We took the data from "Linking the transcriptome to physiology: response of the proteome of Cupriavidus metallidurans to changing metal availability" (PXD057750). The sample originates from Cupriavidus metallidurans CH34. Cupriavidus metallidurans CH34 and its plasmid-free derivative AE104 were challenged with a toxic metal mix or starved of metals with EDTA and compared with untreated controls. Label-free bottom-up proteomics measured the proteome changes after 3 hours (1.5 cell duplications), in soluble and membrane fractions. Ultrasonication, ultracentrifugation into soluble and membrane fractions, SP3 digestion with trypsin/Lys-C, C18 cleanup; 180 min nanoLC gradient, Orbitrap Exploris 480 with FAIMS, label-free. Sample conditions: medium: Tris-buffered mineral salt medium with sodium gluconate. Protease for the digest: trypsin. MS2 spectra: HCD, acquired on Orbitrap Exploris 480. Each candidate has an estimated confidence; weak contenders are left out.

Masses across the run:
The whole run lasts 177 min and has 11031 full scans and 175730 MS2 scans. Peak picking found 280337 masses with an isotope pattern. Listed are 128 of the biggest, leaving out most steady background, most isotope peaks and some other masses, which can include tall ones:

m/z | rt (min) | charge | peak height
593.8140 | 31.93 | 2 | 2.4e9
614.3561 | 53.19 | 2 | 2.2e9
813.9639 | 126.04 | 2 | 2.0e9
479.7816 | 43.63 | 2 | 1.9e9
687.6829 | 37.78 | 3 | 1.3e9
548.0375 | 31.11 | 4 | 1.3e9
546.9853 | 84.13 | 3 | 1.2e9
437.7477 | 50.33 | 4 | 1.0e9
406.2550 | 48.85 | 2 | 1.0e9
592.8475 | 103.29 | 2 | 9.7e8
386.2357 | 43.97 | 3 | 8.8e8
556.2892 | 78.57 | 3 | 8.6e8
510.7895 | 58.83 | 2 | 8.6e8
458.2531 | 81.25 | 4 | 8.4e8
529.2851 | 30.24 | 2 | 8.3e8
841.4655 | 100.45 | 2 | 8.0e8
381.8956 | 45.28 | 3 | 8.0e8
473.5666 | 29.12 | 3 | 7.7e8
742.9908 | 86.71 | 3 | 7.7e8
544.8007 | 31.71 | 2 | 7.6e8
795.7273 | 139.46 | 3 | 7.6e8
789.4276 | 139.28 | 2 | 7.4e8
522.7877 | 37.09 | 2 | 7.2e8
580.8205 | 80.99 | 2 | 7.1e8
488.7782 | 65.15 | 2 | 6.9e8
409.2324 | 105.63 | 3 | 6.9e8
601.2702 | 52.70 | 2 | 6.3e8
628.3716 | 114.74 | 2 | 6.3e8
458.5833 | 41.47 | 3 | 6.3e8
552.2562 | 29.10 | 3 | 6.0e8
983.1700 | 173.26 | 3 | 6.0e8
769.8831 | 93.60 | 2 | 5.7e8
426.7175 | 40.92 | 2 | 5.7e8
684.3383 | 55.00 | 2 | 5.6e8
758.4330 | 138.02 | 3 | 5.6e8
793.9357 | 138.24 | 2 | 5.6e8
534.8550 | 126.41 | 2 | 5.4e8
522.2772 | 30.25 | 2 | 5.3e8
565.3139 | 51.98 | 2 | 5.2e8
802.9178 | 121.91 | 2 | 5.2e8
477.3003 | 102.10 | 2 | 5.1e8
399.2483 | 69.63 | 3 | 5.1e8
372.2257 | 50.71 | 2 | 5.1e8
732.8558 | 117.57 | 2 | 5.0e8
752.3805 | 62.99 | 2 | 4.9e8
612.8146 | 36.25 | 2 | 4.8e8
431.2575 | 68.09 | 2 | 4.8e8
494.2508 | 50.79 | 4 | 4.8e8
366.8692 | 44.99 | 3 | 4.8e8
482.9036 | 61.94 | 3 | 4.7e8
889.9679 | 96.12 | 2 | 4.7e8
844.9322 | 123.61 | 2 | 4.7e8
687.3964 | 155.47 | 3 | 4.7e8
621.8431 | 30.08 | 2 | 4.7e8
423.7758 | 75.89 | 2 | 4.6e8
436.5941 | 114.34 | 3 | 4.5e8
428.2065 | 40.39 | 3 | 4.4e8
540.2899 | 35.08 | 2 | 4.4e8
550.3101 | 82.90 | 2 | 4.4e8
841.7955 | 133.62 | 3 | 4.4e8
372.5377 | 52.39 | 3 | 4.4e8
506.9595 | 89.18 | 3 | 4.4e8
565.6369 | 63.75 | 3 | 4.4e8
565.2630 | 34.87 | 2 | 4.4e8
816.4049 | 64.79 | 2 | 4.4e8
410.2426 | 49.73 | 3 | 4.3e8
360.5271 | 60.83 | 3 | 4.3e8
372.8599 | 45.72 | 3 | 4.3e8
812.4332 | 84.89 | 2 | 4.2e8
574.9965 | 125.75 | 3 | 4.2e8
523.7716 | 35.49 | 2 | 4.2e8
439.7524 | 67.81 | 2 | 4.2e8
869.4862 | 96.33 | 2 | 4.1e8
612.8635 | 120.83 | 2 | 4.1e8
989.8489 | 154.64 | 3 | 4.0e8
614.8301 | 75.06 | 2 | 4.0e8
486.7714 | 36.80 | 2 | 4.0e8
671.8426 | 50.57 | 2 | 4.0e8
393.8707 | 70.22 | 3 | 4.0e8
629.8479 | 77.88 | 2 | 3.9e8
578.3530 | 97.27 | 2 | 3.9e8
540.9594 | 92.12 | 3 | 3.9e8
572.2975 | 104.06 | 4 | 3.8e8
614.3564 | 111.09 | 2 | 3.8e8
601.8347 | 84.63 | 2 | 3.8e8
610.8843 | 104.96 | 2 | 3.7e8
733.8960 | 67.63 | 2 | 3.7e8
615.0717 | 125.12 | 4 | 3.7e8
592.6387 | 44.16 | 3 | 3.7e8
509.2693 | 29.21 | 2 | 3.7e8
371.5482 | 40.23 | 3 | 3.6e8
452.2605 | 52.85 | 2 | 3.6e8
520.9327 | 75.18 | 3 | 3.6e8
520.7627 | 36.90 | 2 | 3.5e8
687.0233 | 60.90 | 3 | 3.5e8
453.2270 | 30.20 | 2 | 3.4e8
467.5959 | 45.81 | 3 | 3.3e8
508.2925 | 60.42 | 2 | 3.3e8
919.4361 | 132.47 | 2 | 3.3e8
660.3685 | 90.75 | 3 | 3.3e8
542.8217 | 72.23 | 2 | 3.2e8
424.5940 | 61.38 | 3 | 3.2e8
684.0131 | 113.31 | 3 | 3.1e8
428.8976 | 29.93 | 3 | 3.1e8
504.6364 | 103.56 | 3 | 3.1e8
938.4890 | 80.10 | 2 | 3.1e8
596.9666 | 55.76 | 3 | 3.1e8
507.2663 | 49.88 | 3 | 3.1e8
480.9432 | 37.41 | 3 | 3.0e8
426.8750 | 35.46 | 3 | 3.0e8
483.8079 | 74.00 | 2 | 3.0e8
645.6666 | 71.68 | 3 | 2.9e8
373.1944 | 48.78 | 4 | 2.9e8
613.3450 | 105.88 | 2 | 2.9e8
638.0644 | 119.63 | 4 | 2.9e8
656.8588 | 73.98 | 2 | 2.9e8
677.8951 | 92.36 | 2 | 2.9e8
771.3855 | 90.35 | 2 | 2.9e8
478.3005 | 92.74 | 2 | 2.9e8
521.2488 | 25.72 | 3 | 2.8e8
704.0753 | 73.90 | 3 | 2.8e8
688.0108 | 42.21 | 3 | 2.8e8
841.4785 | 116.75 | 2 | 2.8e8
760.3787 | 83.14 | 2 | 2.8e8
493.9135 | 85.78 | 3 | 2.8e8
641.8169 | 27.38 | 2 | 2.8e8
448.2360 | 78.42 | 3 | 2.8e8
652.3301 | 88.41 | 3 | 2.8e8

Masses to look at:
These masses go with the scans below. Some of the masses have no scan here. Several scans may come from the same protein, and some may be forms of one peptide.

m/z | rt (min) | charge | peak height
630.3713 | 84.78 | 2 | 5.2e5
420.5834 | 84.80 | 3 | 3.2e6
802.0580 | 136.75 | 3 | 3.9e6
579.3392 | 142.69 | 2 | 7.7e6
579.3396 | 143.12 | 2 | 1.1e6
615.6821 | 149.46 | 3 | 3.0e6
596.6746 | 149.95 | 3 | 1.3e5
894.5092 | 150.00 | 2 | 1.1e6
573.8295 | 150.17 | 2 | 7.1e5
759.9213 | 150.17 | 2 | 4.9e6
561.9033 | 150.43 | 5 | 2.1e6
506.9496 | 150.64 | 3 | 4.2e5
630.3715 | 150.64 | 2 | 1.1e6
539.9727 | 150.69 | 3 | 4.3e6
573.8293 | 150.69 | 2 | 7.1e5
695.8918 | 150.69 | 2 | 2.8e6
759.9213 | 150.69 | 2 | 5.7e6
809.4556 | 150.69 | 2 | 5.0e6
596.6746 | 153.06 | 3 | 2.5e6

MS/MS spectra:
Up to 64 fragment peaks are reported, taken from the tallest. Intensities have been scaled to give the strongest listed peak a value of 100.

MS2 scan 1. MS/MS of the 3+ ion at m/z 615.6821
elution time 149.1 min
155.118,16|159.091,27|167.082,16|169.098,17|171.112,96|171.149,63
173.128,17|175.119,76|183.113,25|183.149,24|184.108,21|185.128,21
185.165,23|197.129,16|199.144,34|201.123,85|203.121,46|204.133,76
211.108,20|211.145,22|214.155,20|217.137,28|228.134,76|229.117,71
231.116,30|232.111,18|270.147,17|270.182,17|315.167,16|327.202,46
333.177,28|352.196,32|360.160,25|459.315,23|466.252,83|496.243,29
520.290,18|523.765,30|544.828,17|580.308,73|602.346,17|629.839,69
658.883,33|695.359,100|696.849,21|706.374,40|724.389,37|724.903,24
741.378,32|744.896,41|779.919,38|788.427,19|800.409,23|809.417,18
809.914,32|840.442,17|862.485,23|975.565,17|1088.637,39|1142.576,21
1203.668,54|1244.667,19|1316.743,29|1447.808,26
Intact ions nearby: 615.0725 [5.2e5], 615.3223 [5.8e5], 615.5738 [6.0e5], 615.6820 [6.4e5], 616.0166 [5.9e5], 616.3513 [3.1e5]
Leading candidate: GIVQMLDLLRPIYEK[Carbamidomethyl] (prob. 75%); none of these (prob. 25%)
Source protein: S-adenosylmethionine synthase (metK, Q1LS34), if the peptide is right
Fragment assignments: 171.112 -> b2; 204.133 -> y1; 270.182 -> b3; 315.167 -> y2-H2O; 333.177 -> y2; 360.160 -> internal MLD; 496.243 -> y3; 544.828 -> y8(2+); 602.346 -> y9(2+); 658.883 -> y10(2+); 706.374 -> y5; 724.389 -> y11(2+); 779.919 -> y12-NH3(2+); 788.427 -> y12(2+); 862.485 -> y6; 975.565 -> y7; 1088.637 -> y8; 1203.668 -> y9; 1316.743 -> y10; 1447.808 -> y11

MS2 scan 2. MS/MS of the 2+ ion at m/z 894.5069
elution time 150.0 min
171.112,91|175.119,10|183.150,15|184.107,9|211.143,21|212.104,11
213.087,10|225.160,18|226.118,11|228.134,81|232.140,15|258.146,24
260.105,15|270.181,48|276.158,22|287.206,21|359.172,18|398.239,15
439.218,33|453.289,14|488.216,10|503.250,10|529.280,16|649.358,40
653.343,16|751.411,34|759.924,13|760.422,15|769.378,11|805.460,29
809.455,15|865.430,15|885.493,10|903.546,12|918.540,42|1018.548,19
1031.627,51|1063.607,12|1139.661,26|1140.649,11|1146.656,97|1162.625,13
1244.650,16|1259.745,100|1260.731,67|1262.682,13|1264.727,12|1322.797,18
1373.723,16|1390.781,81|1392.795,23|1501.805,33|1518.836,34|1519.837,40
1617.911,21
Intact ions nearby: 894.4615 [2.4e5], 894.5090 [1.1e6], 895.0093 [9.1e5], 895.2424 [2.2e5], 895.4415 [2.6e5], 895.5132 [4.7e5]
Leading candidate: GIVQMLDLLRPIYEK (prob. 99%)
Source protein: S-adenosylmethionine synthase (metK, Q1LS34)
Fragment assignments: 171.112 -> b2; 183.150 -> internal PI-CO; 211.143 -> internal PI; 228.134 -> internal VQ; 258.146 -> y2-H2O; 260.105 -> internal QM; 270.181 -> b3; 276.158 -> y2; 359.172 -> internal VQM; 398.239 -> b4; 439.218 -> y3; 488.216 -> internal QMLD; 503.250 -> internal PIYE; 529.280 -> b5; 649.358 -> y5; 751.411 -> y12-NH3(2+); 759.924 -> y12(2+); 760.422 -> y12(2+)+i; 805.460 -> y6; 809.455 -> y13(2+); 885.493 -> precursor-H2O(2+); 918.540 -> y7; 1031.627 -> y8; 1139.661 -> b10; 1146.656 -> y9; 1259.745 -> y10; 1390.781 -> y11; 1501.805 -> y12-NH3; 1518.836 -> y12; 1519.837 -> y12+i; 1617.911 -> y13

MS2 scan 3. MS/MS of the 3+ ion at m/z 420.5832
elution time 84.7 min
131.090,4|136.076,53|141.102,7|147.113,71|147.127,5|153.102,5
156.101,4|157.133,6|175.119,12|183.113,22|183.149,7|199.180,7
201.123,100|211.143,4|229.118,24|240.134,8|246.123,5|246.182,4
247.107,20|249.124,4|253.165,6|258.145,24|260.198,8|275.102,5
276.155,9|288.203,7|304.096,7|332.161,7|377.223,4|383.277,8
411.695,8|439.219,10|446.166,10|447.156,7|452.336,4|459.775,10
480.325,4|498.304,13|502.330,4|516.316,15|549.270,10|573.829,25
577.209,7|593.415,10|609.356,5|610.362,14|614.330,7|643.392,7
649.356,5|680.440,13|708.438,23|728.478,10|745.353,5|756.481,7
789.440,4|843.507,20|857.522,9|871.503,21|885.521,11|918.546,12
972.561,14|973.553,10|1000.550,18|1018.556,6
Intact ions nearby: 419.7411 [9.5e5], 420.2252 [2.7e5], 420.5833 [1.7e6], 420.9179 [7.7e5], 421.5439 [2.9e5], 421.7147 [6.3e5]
Relative to scan 2, this peptide measures about 528.27 Da lighter. Recurring here: scan 2's y2, y3, y5 and y7.
Leading candidate: LDLLRPIYEK (prob. 99%)
Source protein: S-adenosylmethionine synthase (metK, Q1LS34)
Fragment assignments: 136.076 -> Y immonium; 147.113 -> y1; 183.149 -> internal PI-CO; 201.123 -> a2; 211.143 -> internal PI; 229.118 -> b2; 258.145 -> y2-H2O; 276.155 -> y2; 383.277 -> internal LLR; 439.219 -> y3; 459.775 -> y7(2+); 498.304 -> internal DLLR; 516.316 -> y8(2+); 573.829 -> y9(2+); 649.356 -> y5; 680.440 -> a6; 708.438 -> b6; 918.546 -> y7

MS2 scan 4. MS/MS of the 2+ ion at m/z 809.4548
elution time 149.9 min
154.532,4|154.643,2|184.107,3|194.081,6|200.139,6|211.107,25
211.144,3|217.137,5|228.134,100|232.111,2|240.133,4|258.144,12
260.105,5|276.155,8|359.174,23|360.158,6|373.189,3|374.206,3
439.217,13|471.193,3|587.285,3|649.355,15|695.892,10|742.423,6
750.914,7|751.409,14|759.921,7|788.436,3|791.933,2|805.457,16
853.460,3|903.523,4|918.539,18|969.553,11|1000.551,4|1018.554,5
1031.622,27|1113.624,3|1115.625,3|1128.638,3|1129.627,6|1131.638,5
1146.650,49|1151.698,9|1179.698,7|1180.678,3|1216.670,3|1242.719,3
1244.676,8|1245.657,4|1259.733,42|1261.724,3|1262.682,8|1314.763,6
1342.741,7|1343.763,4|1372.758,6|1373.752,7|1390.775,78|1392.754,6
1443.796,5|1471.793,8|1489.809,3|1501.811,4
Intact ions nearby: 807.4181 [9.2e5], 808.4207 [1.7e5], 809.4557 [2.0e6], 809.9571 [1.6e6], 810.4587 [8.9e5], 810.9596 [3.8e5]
Against scan 2, this peptide measures about 170.10 Da lighter. Shared peaks include scan 2's y5, y6, y7, y8, y9, y10, y11 and y12(2+). Moved by the same mass: that scan's b4 to 228.134 (b2 here), b5 to 359.174 (b3 here), b10 to 969.553 (b8 here).
Leading candidate: VQMLDLLRPIYEK (prob. 99%)
Source protein: S-adenosylmethionine synthase (metK, Q1LS34)
Fragment assignments: 200.139 -> a2; 211.107 -> b2-NH3; 211.144 -> internal PI; 228.134 -> b2; 232.111 -> internal QM-CO; 258.144 -> y2-H2O; 260.105 -> internal QM; 276.155 -> y2; 359.174 -> b3; 360.158 -> internal MLD; 373.189 -> internal QML; 374.206 -> internal PIY; 439.217 -> y3; 587.285 -> b5; 649.355 -> y5; 695.892 -> y11(2+); 750.914 -> y12-H2O(2+); 751.409 -> y12-NH3(2+); 759.921 -> y12(2+); 788.436 -> y6-NH3; 805.457 -> y6; 918.539 -> y7; 969.553 -> b8; 1031.622 -> y8; 1128.638 -> y9-H2O; 1129.627 -> y9-NH3; 1146.650 -> y9; 1151.698 -> a10; 1179.698 -> b10; 1259.733 -> y10; 1314.763 -> a11; 1342.741 -> b11; 1372.758 -> y11-H2O; 1373.752 -> y11-NH3; 1390.775 -> y11; 1443.796 -> a12; 1471.793 -> b12; 1501.811 -> y12-NH3

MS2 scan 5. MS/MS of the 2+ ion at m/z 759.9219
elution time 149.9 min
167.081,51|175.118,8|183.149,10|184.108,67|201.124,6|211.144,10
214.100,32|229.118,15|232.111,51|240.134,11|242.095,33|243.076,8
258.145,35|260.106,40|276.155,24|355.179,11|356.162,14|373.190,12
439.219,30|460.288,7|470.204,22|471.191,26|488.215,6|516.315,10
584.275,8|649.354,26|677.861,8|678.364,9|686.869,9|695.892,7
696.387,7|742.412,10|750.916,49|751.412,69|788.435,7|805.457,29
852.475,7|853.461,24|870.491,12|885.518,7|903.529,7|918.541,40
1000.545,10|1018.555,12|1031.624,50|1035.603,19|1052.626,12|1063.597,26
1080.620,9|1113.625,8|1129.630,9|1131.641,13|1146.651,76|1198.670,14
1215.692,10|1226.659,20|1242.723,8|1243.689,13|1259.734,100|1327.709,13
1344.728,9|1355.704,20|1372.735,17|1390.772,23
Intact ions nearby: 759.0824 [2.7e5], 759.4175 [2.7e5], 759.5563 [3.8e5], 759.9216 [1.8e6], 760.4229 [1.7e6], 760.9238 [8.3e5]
Against scan 4, this peptide measures about 99.07 Da lighter. Recurring here: scan 4's y5, y6, y7, y8, y9, y10, y11 and y11(2+). Moved by the same mass: scan 4's b3 to 260.106 (b2 here), b5 to 488.215 (b4 here), b8 to 870.491 (b7 here), b10 to 1080.620 (b9 here), b11 to 1243.689 (b10 here).
Leading candidate: QMLDLLRPIYEK (prob. 99%)
Source protein: S-adenosylmethionine synthase (metK, Q1LS34)
Fragment assignments: 183.149 -> internal PI-CO; 201.124 -> internal LD-CO; 211.144 -> internal PI; 229.118 -> internal LD; 232.111 -> a2; 242.095 -> b2-H2O; 243.076 -> b2-NH3; 258.145 -> y2-H2O; 260.106 -> b2; 276.155 -> y2; 355.179 -> b3-H2O; 356.162 -> b3-NH3; 373.190 -> b3; 439.219 -> y3; 470.204 -> b4-H2O; 471.191 -> b4-NH3; 488.215 -> b4; 516.315 -> y8(2+); 584.275 -> b5-NH3; 649.354 -> y5; 677.861 -> b11-H2O(2+); 678.364 -> b11-H2O(2+)+i; 686.869 -> b11(2+); 695.892 -> y11(2+); 696.387 -> y11(2+)+i; 750.916 -> precursor-H2O(2+); 751.412 -> precursor-NH3(2+); 788.435 -> y6-NH3; 805.457 -> y6; 852.475 -> b7-H2O; 853.461 -> b7-NH3; 870.491 -> b7; 918.541 -> y7; 1031.624 -> y8; 1052.626 -> a9; 1063.597 -> b9-NH3; 1080.620 -> b9; 1129.630 -> y9-NH3; 1146.651 -> y9; 1215.692 -> a10; 1226.659 -> b10-NH3; 1243.689 -> b10; 1259.734 -> y10; 1344.728 -> a11; 1355.704 -> b11-NH3; 1372.735 -> b11; 1390.772 -> y11

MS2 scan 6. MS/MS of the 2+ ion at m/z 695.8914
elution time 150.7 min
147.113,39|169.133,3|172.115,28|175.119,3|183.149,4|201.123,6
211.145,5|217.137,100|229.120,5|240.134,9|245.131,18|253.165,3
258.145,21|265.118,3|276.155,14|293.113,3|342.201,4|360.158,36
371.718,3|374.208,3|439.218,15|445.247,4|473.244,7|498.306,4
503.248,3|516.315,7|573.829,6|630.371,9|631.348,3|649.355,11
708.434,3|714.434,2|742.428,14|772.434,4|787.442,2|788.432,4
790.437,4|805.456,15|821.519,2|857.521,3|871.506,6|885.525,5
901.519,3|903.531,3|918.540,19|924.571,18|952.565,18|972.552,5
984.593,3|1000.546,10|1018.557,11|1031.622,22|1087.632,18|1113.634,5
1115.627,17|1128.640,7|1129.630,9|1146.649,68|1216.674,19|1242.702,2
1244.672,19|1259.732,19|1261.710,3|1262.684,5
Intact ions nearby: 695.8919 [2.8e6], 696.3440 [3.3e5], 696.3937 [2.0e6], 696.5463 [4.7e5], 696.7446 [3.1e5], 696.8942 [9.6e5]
Against scan 5, this peptide measures about 128.06 Da lighter. Recurring here: that scan's y3, y5, y6, y7, y8, y8(2+), y9 and y10. Moved by the same mass: that scan's b3 to 245.131 (b2 here), b4 to 360.158 (b3 here), b7 to 742.428 (b6 here), b9 to 952.565 (b8 here), b10 to 1115.627 (b9 here).
Leading candidate: MLDLLRPIYEK (prob. 99%)
Source protein: S-adenosylmethionine synthase (metK, Q1LS34)
Fragment assignments: 147.113 -> y1; 183.149 -> internal PI-CO; 201.123 -> internal LD-CO; 211.145 -> internal PI; 217.137 -> a2; 229.120 -> internal LD; 245.131 -> b2; 258.145 -> y2-H2O; 265.118 -> internal YE-CO; 276.155 -> y2; 293.113 -> internal YE; 342.201 -> internal LDL; 360.158 -> b3; 371.718 -> b6(2+); 374.208 -> internal PIY; 439.218 -> y3; 445.247 -> a4; 473.244 -> b4; 498.306 -> internal DLLR; 503.248 -> internal PIYE; 516.315 -> y8(2+); 573.829 -> y9(2+); 630.371 -> y10(2+); 631.348 -> y5-H2O; 649.355 -> y5; 714.434 -> a6; 742.428 -> b6; 787.442 -> y6-H2O; 788.432 -> y6-NH3; 805.456 -> y6; 901.519 -> y7-NH3; 918.540 -> y7; 924.571 -> a8; 952.565 -> b8; 1031.622 -> y8; 1087.632 -> a9; 1115.627 -> b9; 1128.640 -> y9-H2O; 1129.630 -> y9-NH3; 1146.649 -> y9; 1216.674 -> a10; 1242.702 -> y10-NH3; 1244.672 -> b10; 1259.732 -> y10

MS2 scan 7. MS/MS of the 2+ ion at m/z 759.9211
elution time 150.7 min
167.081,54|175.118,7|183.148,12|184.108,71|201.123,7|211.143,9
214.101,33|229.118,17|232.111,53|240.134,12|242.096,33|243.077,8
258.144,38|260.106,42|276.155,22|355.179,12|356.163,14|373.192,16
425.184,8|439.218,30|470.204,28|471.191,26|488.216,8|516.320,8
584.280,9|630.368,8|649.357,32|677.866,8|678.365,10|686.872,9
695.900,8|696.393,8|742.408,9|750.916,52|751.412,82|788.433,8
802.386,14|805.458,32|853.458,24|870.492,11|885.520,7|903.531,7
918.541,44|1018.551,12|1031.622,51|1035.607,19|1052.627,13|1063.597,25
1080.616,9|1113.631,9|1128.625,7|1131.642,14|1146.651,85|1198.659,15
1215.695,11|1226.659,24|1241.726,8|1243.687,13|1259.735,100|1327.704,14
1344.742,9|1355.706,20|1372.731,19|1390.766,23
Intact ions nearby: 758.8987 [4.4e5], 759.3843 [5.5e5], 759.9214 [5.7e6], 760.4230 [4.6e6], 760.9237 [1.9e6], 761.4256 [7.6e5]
Same precursor as scan 5. The peaks in common include that scan's y6, y7, y8, y8(2+), y9, y10, y11 and y11(2+).
Leading candidate: QMLDLLRPIYEK (prob. 99%)
Source protein: S-adenosylmethionine synthase (metK, Q1LS34)
Fragment assignments: 183.148 -> internal PI-CO; 201.123 -> internal LD-CO; 211.143 -> internal PI; 229.118 -> internal LD; 232.111 -> a2; 242.096 -> b2-H2O; 243.077 -> b2-NH3; 258.144 -> y2-H2O; 260.106 -> b2; 276.155 -> y2; 355.179 -> b3-H2O; 356.163 -> b3-NH3; 373.192 -> b3; 439.218 -> y3; 470.204 -> b4-H2O; 471.191 -> b4-NH3; 488.216 -> b4; 516.320 -> y8(2+); 584.280 -> b5-NH3; 630.368 -> y10(2+); 649.357 -> y5; 677.866 -> b11-H2O(2+); 678.365 -> b11-NH3(2+); 686.872 -> b11(2+); 695.900 -> y11(2+); 750.916 -> precursor-H2O(2+); 751.412 -> precursor-NH3(2+); 788.433 -> y6-NH3; 805.458 -> y6; 853.458 -> b7-NH3; 870.492 -> b7; 918.541 -> y7; 1031.622 -> y8; 1052.627 -> a9; 1063.597 -> b9-NH3; 1080.616 -> b9; 1146.651 -> y9; 1215.695 -> a10; 1226.659 -> b10-NH3; 1241.726 -> y10-H2O; 1243.687 -> b10; 1259.735 -> y10; 1344.742 -> a11; 1355.706 -> b11-NH3; 1372.731 -> b11; 1390.766 -> y11

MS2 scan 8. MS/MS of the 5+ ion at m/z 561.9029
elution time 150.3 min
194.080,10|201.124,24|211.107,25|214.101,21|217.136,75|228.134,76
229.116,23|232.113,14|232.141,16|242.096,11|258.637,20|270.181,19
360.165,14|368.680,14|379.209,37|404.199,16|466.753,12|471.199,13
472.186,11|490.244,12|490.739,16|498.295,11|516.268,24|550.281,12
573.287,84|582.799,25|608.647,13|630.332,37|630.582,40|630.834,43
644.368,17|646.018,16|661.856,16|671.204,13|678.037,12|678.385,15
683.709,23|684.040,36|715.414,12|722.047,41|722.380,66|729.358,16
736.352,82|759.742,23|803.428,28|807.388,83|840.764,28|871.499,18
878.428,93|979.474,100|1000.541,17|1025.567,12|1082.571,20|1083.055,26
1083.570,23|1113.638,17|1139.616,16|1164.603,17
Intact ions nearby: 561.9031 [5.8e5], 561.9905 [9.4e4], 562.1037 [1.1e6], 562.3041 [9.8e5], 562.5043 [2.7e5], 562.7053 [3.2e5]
Leading candidate: GIVQMLDLLRPIYEK[Carbamidomethyl]TAAYGHFGR (prob. 90%)
Source protein: S-adenosylmethionine synthase (metK, Q1LS34)
Fragment assignments: 201.124 -> internal LD-CO; 228.134 -> internal VQ; 229.116 -> internal LD; 232.141 -> y2; 258.637 -> y4(2+); 270.181 -> b3; 360.165 -> y6-NH3(2+); 368.680 -> y6(2+); 379.209 -> y3; 404.199 -> y7(2+); 490.244 -> y9(2+); 516.268 -> y4; 573.287 -> y5; 582.799 -> y10(2+); 646.018 -> y16(3+); 683.709 -> y17(3+); 684.040 -> y17(3+)+i; 722.047 -> y18(3+); 722.380 -> y18(3+)+i; 736.352 -> y6; 759.742 -> y19(3+); 803.428 -> y20(3+); 807.388 -> y7; 878.428 -> y8; 979.474 -> y9; 1082.571 -> y18(2+); 1164.603 -> y10

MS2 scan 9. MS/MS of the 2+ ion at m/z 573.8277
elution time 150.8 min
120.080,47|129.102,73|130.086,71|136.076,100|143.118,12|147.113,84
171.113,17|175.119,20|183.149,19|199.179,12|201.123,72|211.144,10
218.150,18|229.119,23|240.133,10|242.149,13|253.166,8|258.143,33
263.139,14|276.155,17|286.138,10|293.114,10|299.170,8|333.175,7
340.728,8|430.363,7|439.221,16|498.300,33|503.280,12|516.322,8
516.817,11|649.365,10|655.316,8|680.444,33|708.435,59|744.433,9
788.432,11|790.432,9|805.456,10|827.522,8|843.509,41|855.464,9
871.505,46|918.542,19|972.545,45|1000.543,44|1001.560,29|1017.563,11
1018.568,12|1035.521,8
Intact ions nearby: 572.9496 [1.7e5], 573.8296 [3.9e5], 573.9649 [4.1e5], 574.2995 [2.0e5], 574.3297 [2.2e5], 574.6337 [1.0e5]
Relative to scan 3, this peptide measures about 113.09 Da lighter. Recurring here: scan 3's y1, y2, y3, y5, y7 and y8(2+).
Leading candidate: DLLRPIYEK (prob. 99%)
Source protein: S-adenosylmethionine synthase (metK, Q1LS34)
Fragment assignments: 129.102 -> y1-H2O; 130.086 -> y1-NH3; 136.076 -> Y immonium; 147.113 -> y1; 183.149 -> internal PI-CO; 201.123 -> a2; 211.144 -> internal PI; 229.119 -> b2; 258.143 -> y2-H2O; 276.155 -> y2; 293.114 -> internal YE; 439.221 -> y3; 498.300 -> b4; 516.322 -> y8(2+); 649.365 -> y5; 680.444 -> a6; 708.435 -> b6; 788.432 -> y6-NH3; 805.456 -> y6; 843.509 -> a7; 871.505 -> b7; 918.542 -> y7; 972.545 -> a8; 1000.543 -> b8

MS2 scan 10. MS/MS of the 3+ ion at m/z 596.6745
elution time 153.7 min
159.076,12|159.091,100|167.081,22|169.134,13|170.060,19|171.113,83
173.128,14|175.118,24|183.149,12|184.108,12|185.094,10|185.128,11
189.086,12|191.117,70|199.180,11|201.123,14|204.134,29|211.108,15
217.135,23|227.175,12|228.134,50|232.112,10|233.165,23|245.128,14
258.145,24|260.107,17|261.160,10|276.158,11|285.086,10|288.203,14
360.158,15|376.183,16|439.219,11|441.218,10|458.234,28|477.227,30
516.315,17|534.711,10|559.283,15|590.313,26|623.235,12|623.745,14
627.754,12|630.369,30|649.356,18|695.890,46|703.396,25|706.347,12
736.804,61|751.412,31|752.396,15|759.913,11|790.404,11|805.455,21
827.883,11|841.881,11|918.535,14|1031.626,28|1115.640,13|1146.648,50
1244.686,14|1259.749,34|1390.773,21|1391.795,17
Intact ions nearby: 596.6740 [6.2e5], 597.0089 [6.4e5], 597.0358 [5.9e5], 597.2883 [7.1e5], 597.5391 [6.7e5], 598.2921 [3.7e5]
Same neutral mass as scan 2, at another charge, but 4 min later. Shared peaks include that scan's y5, y6, y7, y8, y9, y10, y11 and y12(2+).
Leading candidate: GIVQMLDLLRPIYEK (prob. 99%)
Source protein: S-adenosylmethionine synthase (metK, Q1LS34)
Fragment assignments: 171.113 -> b2; 211.108 -> y3-H2O(2+); 258.145 -> y2-H2O; 276.158 -> y2; 360.158 -> internal MLD; 439.219 -> y3; 516.315 -> y8(2+); 630.369 -> y10(2+); 649.356 -> y5; 695.890 -> y11(2+); 751.412 -> y12-NH3(2+); 759.913 -> y12(2+); 805.455 -> y6; 918.535 -> y7; 1031.626 -> y8; 1146.648 -> y9; 1259.749 -> y10; 1390.773 -> y11

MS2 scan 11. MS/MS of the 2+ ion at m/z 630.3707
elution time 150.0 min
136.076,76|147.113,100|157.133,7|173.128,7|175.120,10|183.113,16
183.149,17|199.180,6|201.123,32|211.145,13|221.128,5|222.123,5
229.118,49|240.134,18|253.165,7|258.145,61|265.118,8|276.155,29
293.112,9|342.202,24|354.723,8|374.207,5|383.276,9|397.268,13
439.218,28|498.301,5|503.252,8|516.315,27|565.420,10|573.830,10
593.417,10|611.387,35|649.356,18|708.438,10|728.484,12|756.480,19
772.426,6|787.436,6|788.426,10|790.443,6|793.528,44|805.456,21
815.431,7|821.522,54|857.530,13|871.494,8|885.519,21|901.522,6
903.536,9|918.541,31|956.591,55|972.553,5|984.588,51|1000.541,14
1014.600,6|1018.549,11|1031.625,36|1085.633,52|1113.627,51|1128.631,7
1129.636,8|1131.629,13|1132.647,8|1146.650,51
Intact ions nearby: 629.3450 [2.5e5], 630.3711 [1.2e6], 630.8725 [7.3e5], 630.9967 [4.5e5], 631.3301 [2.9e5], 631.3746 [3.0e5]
The same neutral mass as scan 3, in a different charge state, but 65 min later. Recurring here: scan 3's b6, y1, y2, y3, y5, y7, y8(2+) and y9(2+).
Leading candidate: LDLLRPIYEK (prob. 99%)
Source protein: S-adenosylmethionine synthase (metK, Q1LS34)
Fragment assignments: 136.076 -> Y immonium; 147.113 -> y1; 183.149 -> internal PI-CO; 201.123 -> a2; 211.145 -> internal PI; 229.118 -> b2; 258.145 -> y2-H2O; 265.118 -> internal YE-CO; 276.155 -> y2; 293.112 -> internal YE; 342.202 -> b3; 354.723 -> b6(2+); 374.207 -> internal PIY; 383.276 -> internal LLR; 439.218 -> y3; 498.301 -> internal DLLR; 503.252 -> internal PIYE; 516.315 -> y8(2+); 573.830 -> y9(2+); 611.387 -> b5; 649.356 -> y5; 708.438 -> b6; 788.426 -> y6-NH3; 793.528 -> a7; 805.456 -> y6; 821.522 -> b7; 901.522 -> y7-NH3; 918.541 -> y7; 956.591 -> a8; 984.588 -> b8; 1014.600 -> y8-NH3; 1031.625 -> y8; 1085.633 -> a9; 1113.627 -> b9; 1128.631 -> y9-H2O; 1129.636 -> y9-H2O+i; 1146.650 -> y9

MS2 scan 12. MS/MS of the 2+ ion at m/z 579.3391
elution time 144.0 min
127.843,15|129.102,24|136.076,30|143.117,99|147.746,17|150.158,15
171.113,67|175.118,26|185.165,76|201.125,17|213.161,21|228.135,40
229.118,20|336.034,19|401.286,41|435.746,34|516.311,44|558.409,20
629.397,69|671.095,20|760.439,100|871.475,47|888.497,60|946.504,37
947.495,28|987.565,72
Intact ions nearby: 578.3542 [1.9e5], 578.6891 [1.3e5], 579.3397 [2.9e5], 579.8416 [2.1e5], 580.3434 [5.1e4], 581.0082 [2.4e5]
Compared with scan 2, the neutral mass is about 630.34 Da lighter. Recurring here: that scan's b2. Moved by the same mass: that scan's y6 to 175.118 (y1 here), y8 to 401.286 (y3 here), y9 to 516.311 (y4 here), y10 to 629.397 (y5 here), y11 to 760.439 (y6 here).
Leading candidate: GIVQMLDLLR (prob. 99%)
Source protein: S-adenosylmethionine synthase (metK, Q1LS34)
Fragment assignments: 143.117 -> a2; 171.113 -> b2; 175.118 -> y1; 185.165 -> internal IV-CO; 201.125 -> internal LD-CO; 213.161 -> internal IV; 228.135 -> internal VQ; 229.118 -> internal LD; 401.286 -> y3; 435.746 -> y7-H2O(2+); 516.311 -> y4; 629.397 -> y5; 760.439 -> y6; 871.475 -> y7-NH3; 888.497 -> y7; 987.565 -> y8

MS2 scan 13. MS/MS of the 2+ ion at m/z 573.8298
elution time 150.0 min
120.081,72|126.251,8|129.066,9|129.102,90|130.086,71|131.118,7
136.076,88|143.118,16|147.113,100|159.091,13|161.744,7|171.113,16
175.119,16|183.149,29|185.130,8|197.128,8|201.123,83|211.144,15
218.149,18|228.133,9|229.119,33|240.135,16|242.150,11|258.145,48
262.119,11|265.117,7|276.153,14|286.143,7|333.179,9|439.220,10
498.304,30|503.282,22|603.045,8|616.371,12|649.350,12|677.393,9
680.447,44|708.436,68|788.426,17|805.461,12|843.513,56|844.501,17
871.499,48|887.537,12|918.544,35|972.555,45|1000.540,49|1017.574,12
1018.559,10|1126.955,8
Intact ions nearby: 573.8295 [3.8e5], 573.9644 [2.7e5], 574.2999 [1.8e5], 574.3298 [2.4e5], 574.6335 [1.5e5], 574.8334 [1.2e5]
Same precursor as scan 9. Shared peaks include scan 9's b7, b8, y1, y2, y3, y5, y6 and y7.
Leading candidate: DLLRPIYEK (prob. 99%)
Source protein: S-adenosylmethionine synthase (metK, Q1LS34)
Fragment assignments: 129.102 -> y1-H2O; 130.086 -> y1-NH3; 136.076 -> Y immonium; 147.113 -> y1; 183.149 -> internal PI-CO; 201.123 -> a2; 211.144 -> internal PI; 229.119 -> b2; 258.145 -> y2-H2O; 276.153 -> y2; 439.220 -> y3; 498.304 -> b4; 649.350 -> y5; 680.447 -> a6; 708.436 -> b6; 788.426 -> y6-NH3; 805.461 -> y6; 843.513 -> a7; 871.499 -> b7; 918.544 -> y7; 972.555 -> a8; 1000.540 -> b8

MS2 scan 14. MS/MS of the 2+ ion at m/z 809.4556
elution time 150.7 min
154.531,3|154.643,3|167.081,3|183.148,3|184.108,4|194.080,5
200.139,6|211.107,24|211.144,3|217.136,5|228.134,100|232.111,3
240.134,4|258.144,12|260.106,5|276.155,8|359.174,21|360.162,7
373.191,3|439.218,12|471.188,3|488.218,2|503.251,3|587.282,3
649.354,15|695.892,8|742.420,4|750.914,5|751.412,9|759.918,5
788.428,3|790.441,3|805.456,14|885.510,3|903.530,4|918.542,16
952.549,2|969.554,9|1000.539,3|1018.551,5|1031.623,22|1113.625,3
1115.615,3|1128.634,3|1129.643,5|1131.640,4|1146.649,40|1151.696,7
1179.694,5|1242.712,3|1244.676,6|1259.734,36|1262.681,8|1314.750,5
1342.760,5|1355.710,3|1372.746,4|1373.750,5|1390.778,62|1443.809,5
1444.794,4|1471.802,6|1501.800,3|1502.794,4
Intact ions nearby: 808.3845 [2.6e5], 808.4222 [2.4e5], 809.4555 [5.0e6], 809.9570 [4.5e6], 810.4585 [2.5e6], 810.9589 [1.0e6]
Same precursor as scan 4. Recurring here: scan 4's y6, y7, y8, y9, y10, y11, y11(2+) and y12(2+).
Leading candidate: VQMLDLLRPIYEK (prob. 99%)
Source protein: S-adenosylmethionine synthase (metK, Q1LS34)
Fragment assignments: 183.148 -> internal PI-CO; 200.139 -> a2; 211.107 -> b2-NH3; 211.144 -> internal PI; 228.134 -> b2; 232.111 -> internal QM-CO; 258.144 -> y2-H2O; 260.106 -> internal QM; 276.155 -> y2; 359.174 -> b3; 373.191 -> internal QML; 439.218 -> y3; 488.218 -> internal QMLD; 503.251 -> internal PIYE; 587.282 -> b5; 649.354 -> y5; 695.892 -> y11(2+); 750.914 -> y12-H2O(2+); 751.412 -> y12-NH3(2+); 759.918 -> y12(2+); 788.428 -> y6-NH3; 805.456 -> y6; 918.542 -> y7; 969.554 -> b8; 1031.623 -> y8; 1128.634 -> y9-H2O; 1146.649 -> y9; 1151.696 -> a10; 1179.694 -> b10; 1242.712 -> y10-NH3; 1259.734 -> y10; 1342.760 -> b11; 1373.750 -> y11-NH3; 1390.778 -> y11; 1443.809 -> a12; 1471.802 -> b12; 1501.800 -> y12-NH3; 1502.794 -> y12-NH3+i

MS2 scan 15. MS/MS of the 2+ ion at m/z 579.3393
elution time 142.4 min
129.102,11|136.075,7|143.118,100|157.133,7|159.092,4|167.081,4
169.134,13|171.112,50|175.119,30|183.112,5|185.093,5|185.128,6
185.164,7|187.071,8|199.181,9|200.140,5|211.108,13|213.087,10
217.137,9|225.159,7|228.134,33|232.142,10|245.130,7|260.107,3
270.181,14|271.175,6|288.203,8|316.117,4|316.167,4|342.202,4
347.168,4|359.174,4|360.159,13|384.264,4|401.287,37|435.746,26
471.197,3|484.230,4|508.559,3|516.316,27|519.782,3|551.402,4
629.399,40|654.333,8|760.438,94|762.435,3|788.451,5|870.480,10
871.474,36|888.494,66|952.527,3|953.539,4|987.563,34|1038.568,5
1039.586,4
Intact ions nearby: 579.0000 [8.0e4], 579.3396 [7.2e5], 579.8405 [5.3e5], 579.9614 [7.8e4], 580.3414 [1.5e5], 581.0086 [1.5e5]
The same precursor as scan 12, but 2 min earlier. The peaks in common include that scan's b2, y1, y3, y4, y5, y6, y7 and y8.
Leading candidate: GIVQMLDLLR (prob. 99%)
Source protein: S-adenosylmethionine synthase (metK, Q1LS34)
Fragment assignments: 143.118 -> a2; 171.112 -> b2; 175.119 -> y1; 200.140 -> internal VQ-CO; 217.137 -> internal ML-CO; 228.134 -> internal VQ; 245.130 -> internal ML; 260.107 -> internal QM; 270.181 -> b3; 271.175 -> y2-NH3; 288.203 -> y2; 342.202 -> internal LDL; 359.174 -> internal VQM; 360.159 -> internal MLD; 384.264 -> y3-NH3; 401.287 -> y3; 435.746 -> y7-H2O(2+); 516.316 -> y4; 629.399 -> y5; 760.438 -> y6; 870.480 -> b8; 871.474 -> y7-NH3; 888.494 -> y7; 987.563 -> y8

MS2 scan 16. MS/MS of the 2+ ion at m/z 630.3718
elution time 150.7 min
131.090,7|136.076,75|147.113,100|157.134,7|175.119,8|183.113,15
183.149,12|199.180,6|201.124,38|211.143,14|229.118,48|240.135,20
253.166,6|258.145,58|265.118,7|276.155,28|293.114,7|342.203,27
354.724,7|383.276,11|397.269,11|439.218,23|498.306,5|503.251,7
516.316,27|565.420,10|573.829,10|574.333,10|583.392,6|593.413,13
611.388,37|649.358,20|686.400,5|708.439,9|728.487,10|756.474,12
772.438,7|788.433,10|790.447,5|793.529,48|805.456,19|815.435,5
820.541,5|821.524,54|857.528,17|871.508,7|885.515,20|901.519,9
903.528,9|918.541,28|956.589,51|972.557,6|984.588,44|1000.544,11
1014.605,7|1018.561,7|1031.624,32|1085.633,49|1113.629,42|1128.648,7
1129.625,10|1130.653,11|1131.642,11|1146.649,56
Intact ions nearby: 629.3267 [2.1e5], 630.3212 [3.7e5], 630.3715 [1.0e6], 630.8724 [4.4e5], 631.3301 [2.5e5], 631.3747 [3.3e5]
The same neutral mass as scan 3, in a different charge state, but 66 min later. Shared peaks include that scan's b6, y1, y2, y3, y5, y7, y8(2+) and y9(2+).
Leading candidate: LDLLRPIYEK (prob. 99%)
Source protein: S-adenosylmethionine synthase (metK, Q1LS34)
Fragment assignments: 136.076 -> Y immonium; 147.113 -> y1; 183.149 -> internal PI-CO; 201.124 -> a2; 211.143 -> internal PI; 229.118 -> b2; 258.145 -> y2-H2O; 265.118 -> internal YE-CO; 276.155 -> y2; 293.114 -> internal YE; 342.203 -> b3; 354.724 -> b6(2+); 383.276 -> internal LLR; 439.218 -> y3; 498.306 -> internal DLLR; 503.251 -> internal PIYE; 516.316 -> y8(2+); 573.829 -> y9(2+); 574.333 -> y9(2+)+i; 583.392 -> a5; 611.388 -> b5; 649.358 -> y5; 708.439 -> b6; 788.433 -> y6-NH3; 793.529 -> a7; 805.456 -> y6; 821.524 -> b7; 901.519 -> y7-NH3; 918.541 -> y7; 956.589 -> a8; 984.588 -> b8; 1014.605 -> y8-NH3; 1031.624 -> y8; 1085.633 -> a9; 1113.629 -> b9; 1128.648 -> y9-H2O; 1129.625 -> y9-NH3; 1146.649 -> y9

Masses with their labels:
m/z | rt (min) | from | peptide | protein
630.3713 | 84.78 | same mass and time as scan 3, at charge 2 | LDLLRPIYEK | metK
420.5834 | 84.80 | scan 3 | LDLLRPIYEK | metK
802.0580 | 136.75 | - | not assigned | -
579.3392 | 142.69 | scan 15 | GIVQMLDLLR | metK
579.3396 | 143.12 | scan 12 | GIVQMLDLLR | metK
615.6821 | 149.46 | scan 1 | GIVQMLDLLRPIYEK[Carbamidomethyl] (uncertain) | metK, if the peptide is right
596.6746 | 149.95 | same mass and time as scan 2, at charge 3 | GIVQMLDLLRPIYEK | metK
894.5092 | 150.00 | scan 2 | GIVQMLDLLRPIYEK | metK
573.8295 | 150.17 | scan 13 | DLLRPIYEK | metK
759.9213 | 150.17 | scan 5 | QMLDLLRPIYEK | metK
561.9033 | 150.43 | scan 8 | GIVQMLDLLRPIYEK[Carbamidomethyl]TAAYGHFGR | metK
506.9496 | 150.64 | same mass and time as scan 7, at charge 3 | QMLDLLRPIYEK | metK
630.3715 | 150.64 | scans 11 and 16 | LDLLRPIYEK | metK
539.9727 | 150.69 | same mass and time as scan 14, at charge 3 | VQMLDLLRPIYEK | metK
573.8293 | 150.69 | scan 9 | DLLRPIYEK | metK
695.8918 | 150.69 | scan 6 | MLDLLRPIYEK | metK
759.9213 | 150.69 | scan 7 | QMLDLLRPIYEK | metK
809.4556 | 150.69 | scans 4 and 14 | VQMLDLLRPIYEK | metK
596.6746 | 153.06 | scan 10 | GIVQMLDLLRPIYEK | metK

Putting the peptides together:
- Scans 2, 3, 4, 5, 6, 7, 8, 9, 10, 11, 12, 13, 14, 15 and 16: 8 peptides of S-adenosylmethionine synthase (metK, Q1LS34). These scans cover residues 342-365 of its 387 residues. Scan 1 may belong here too.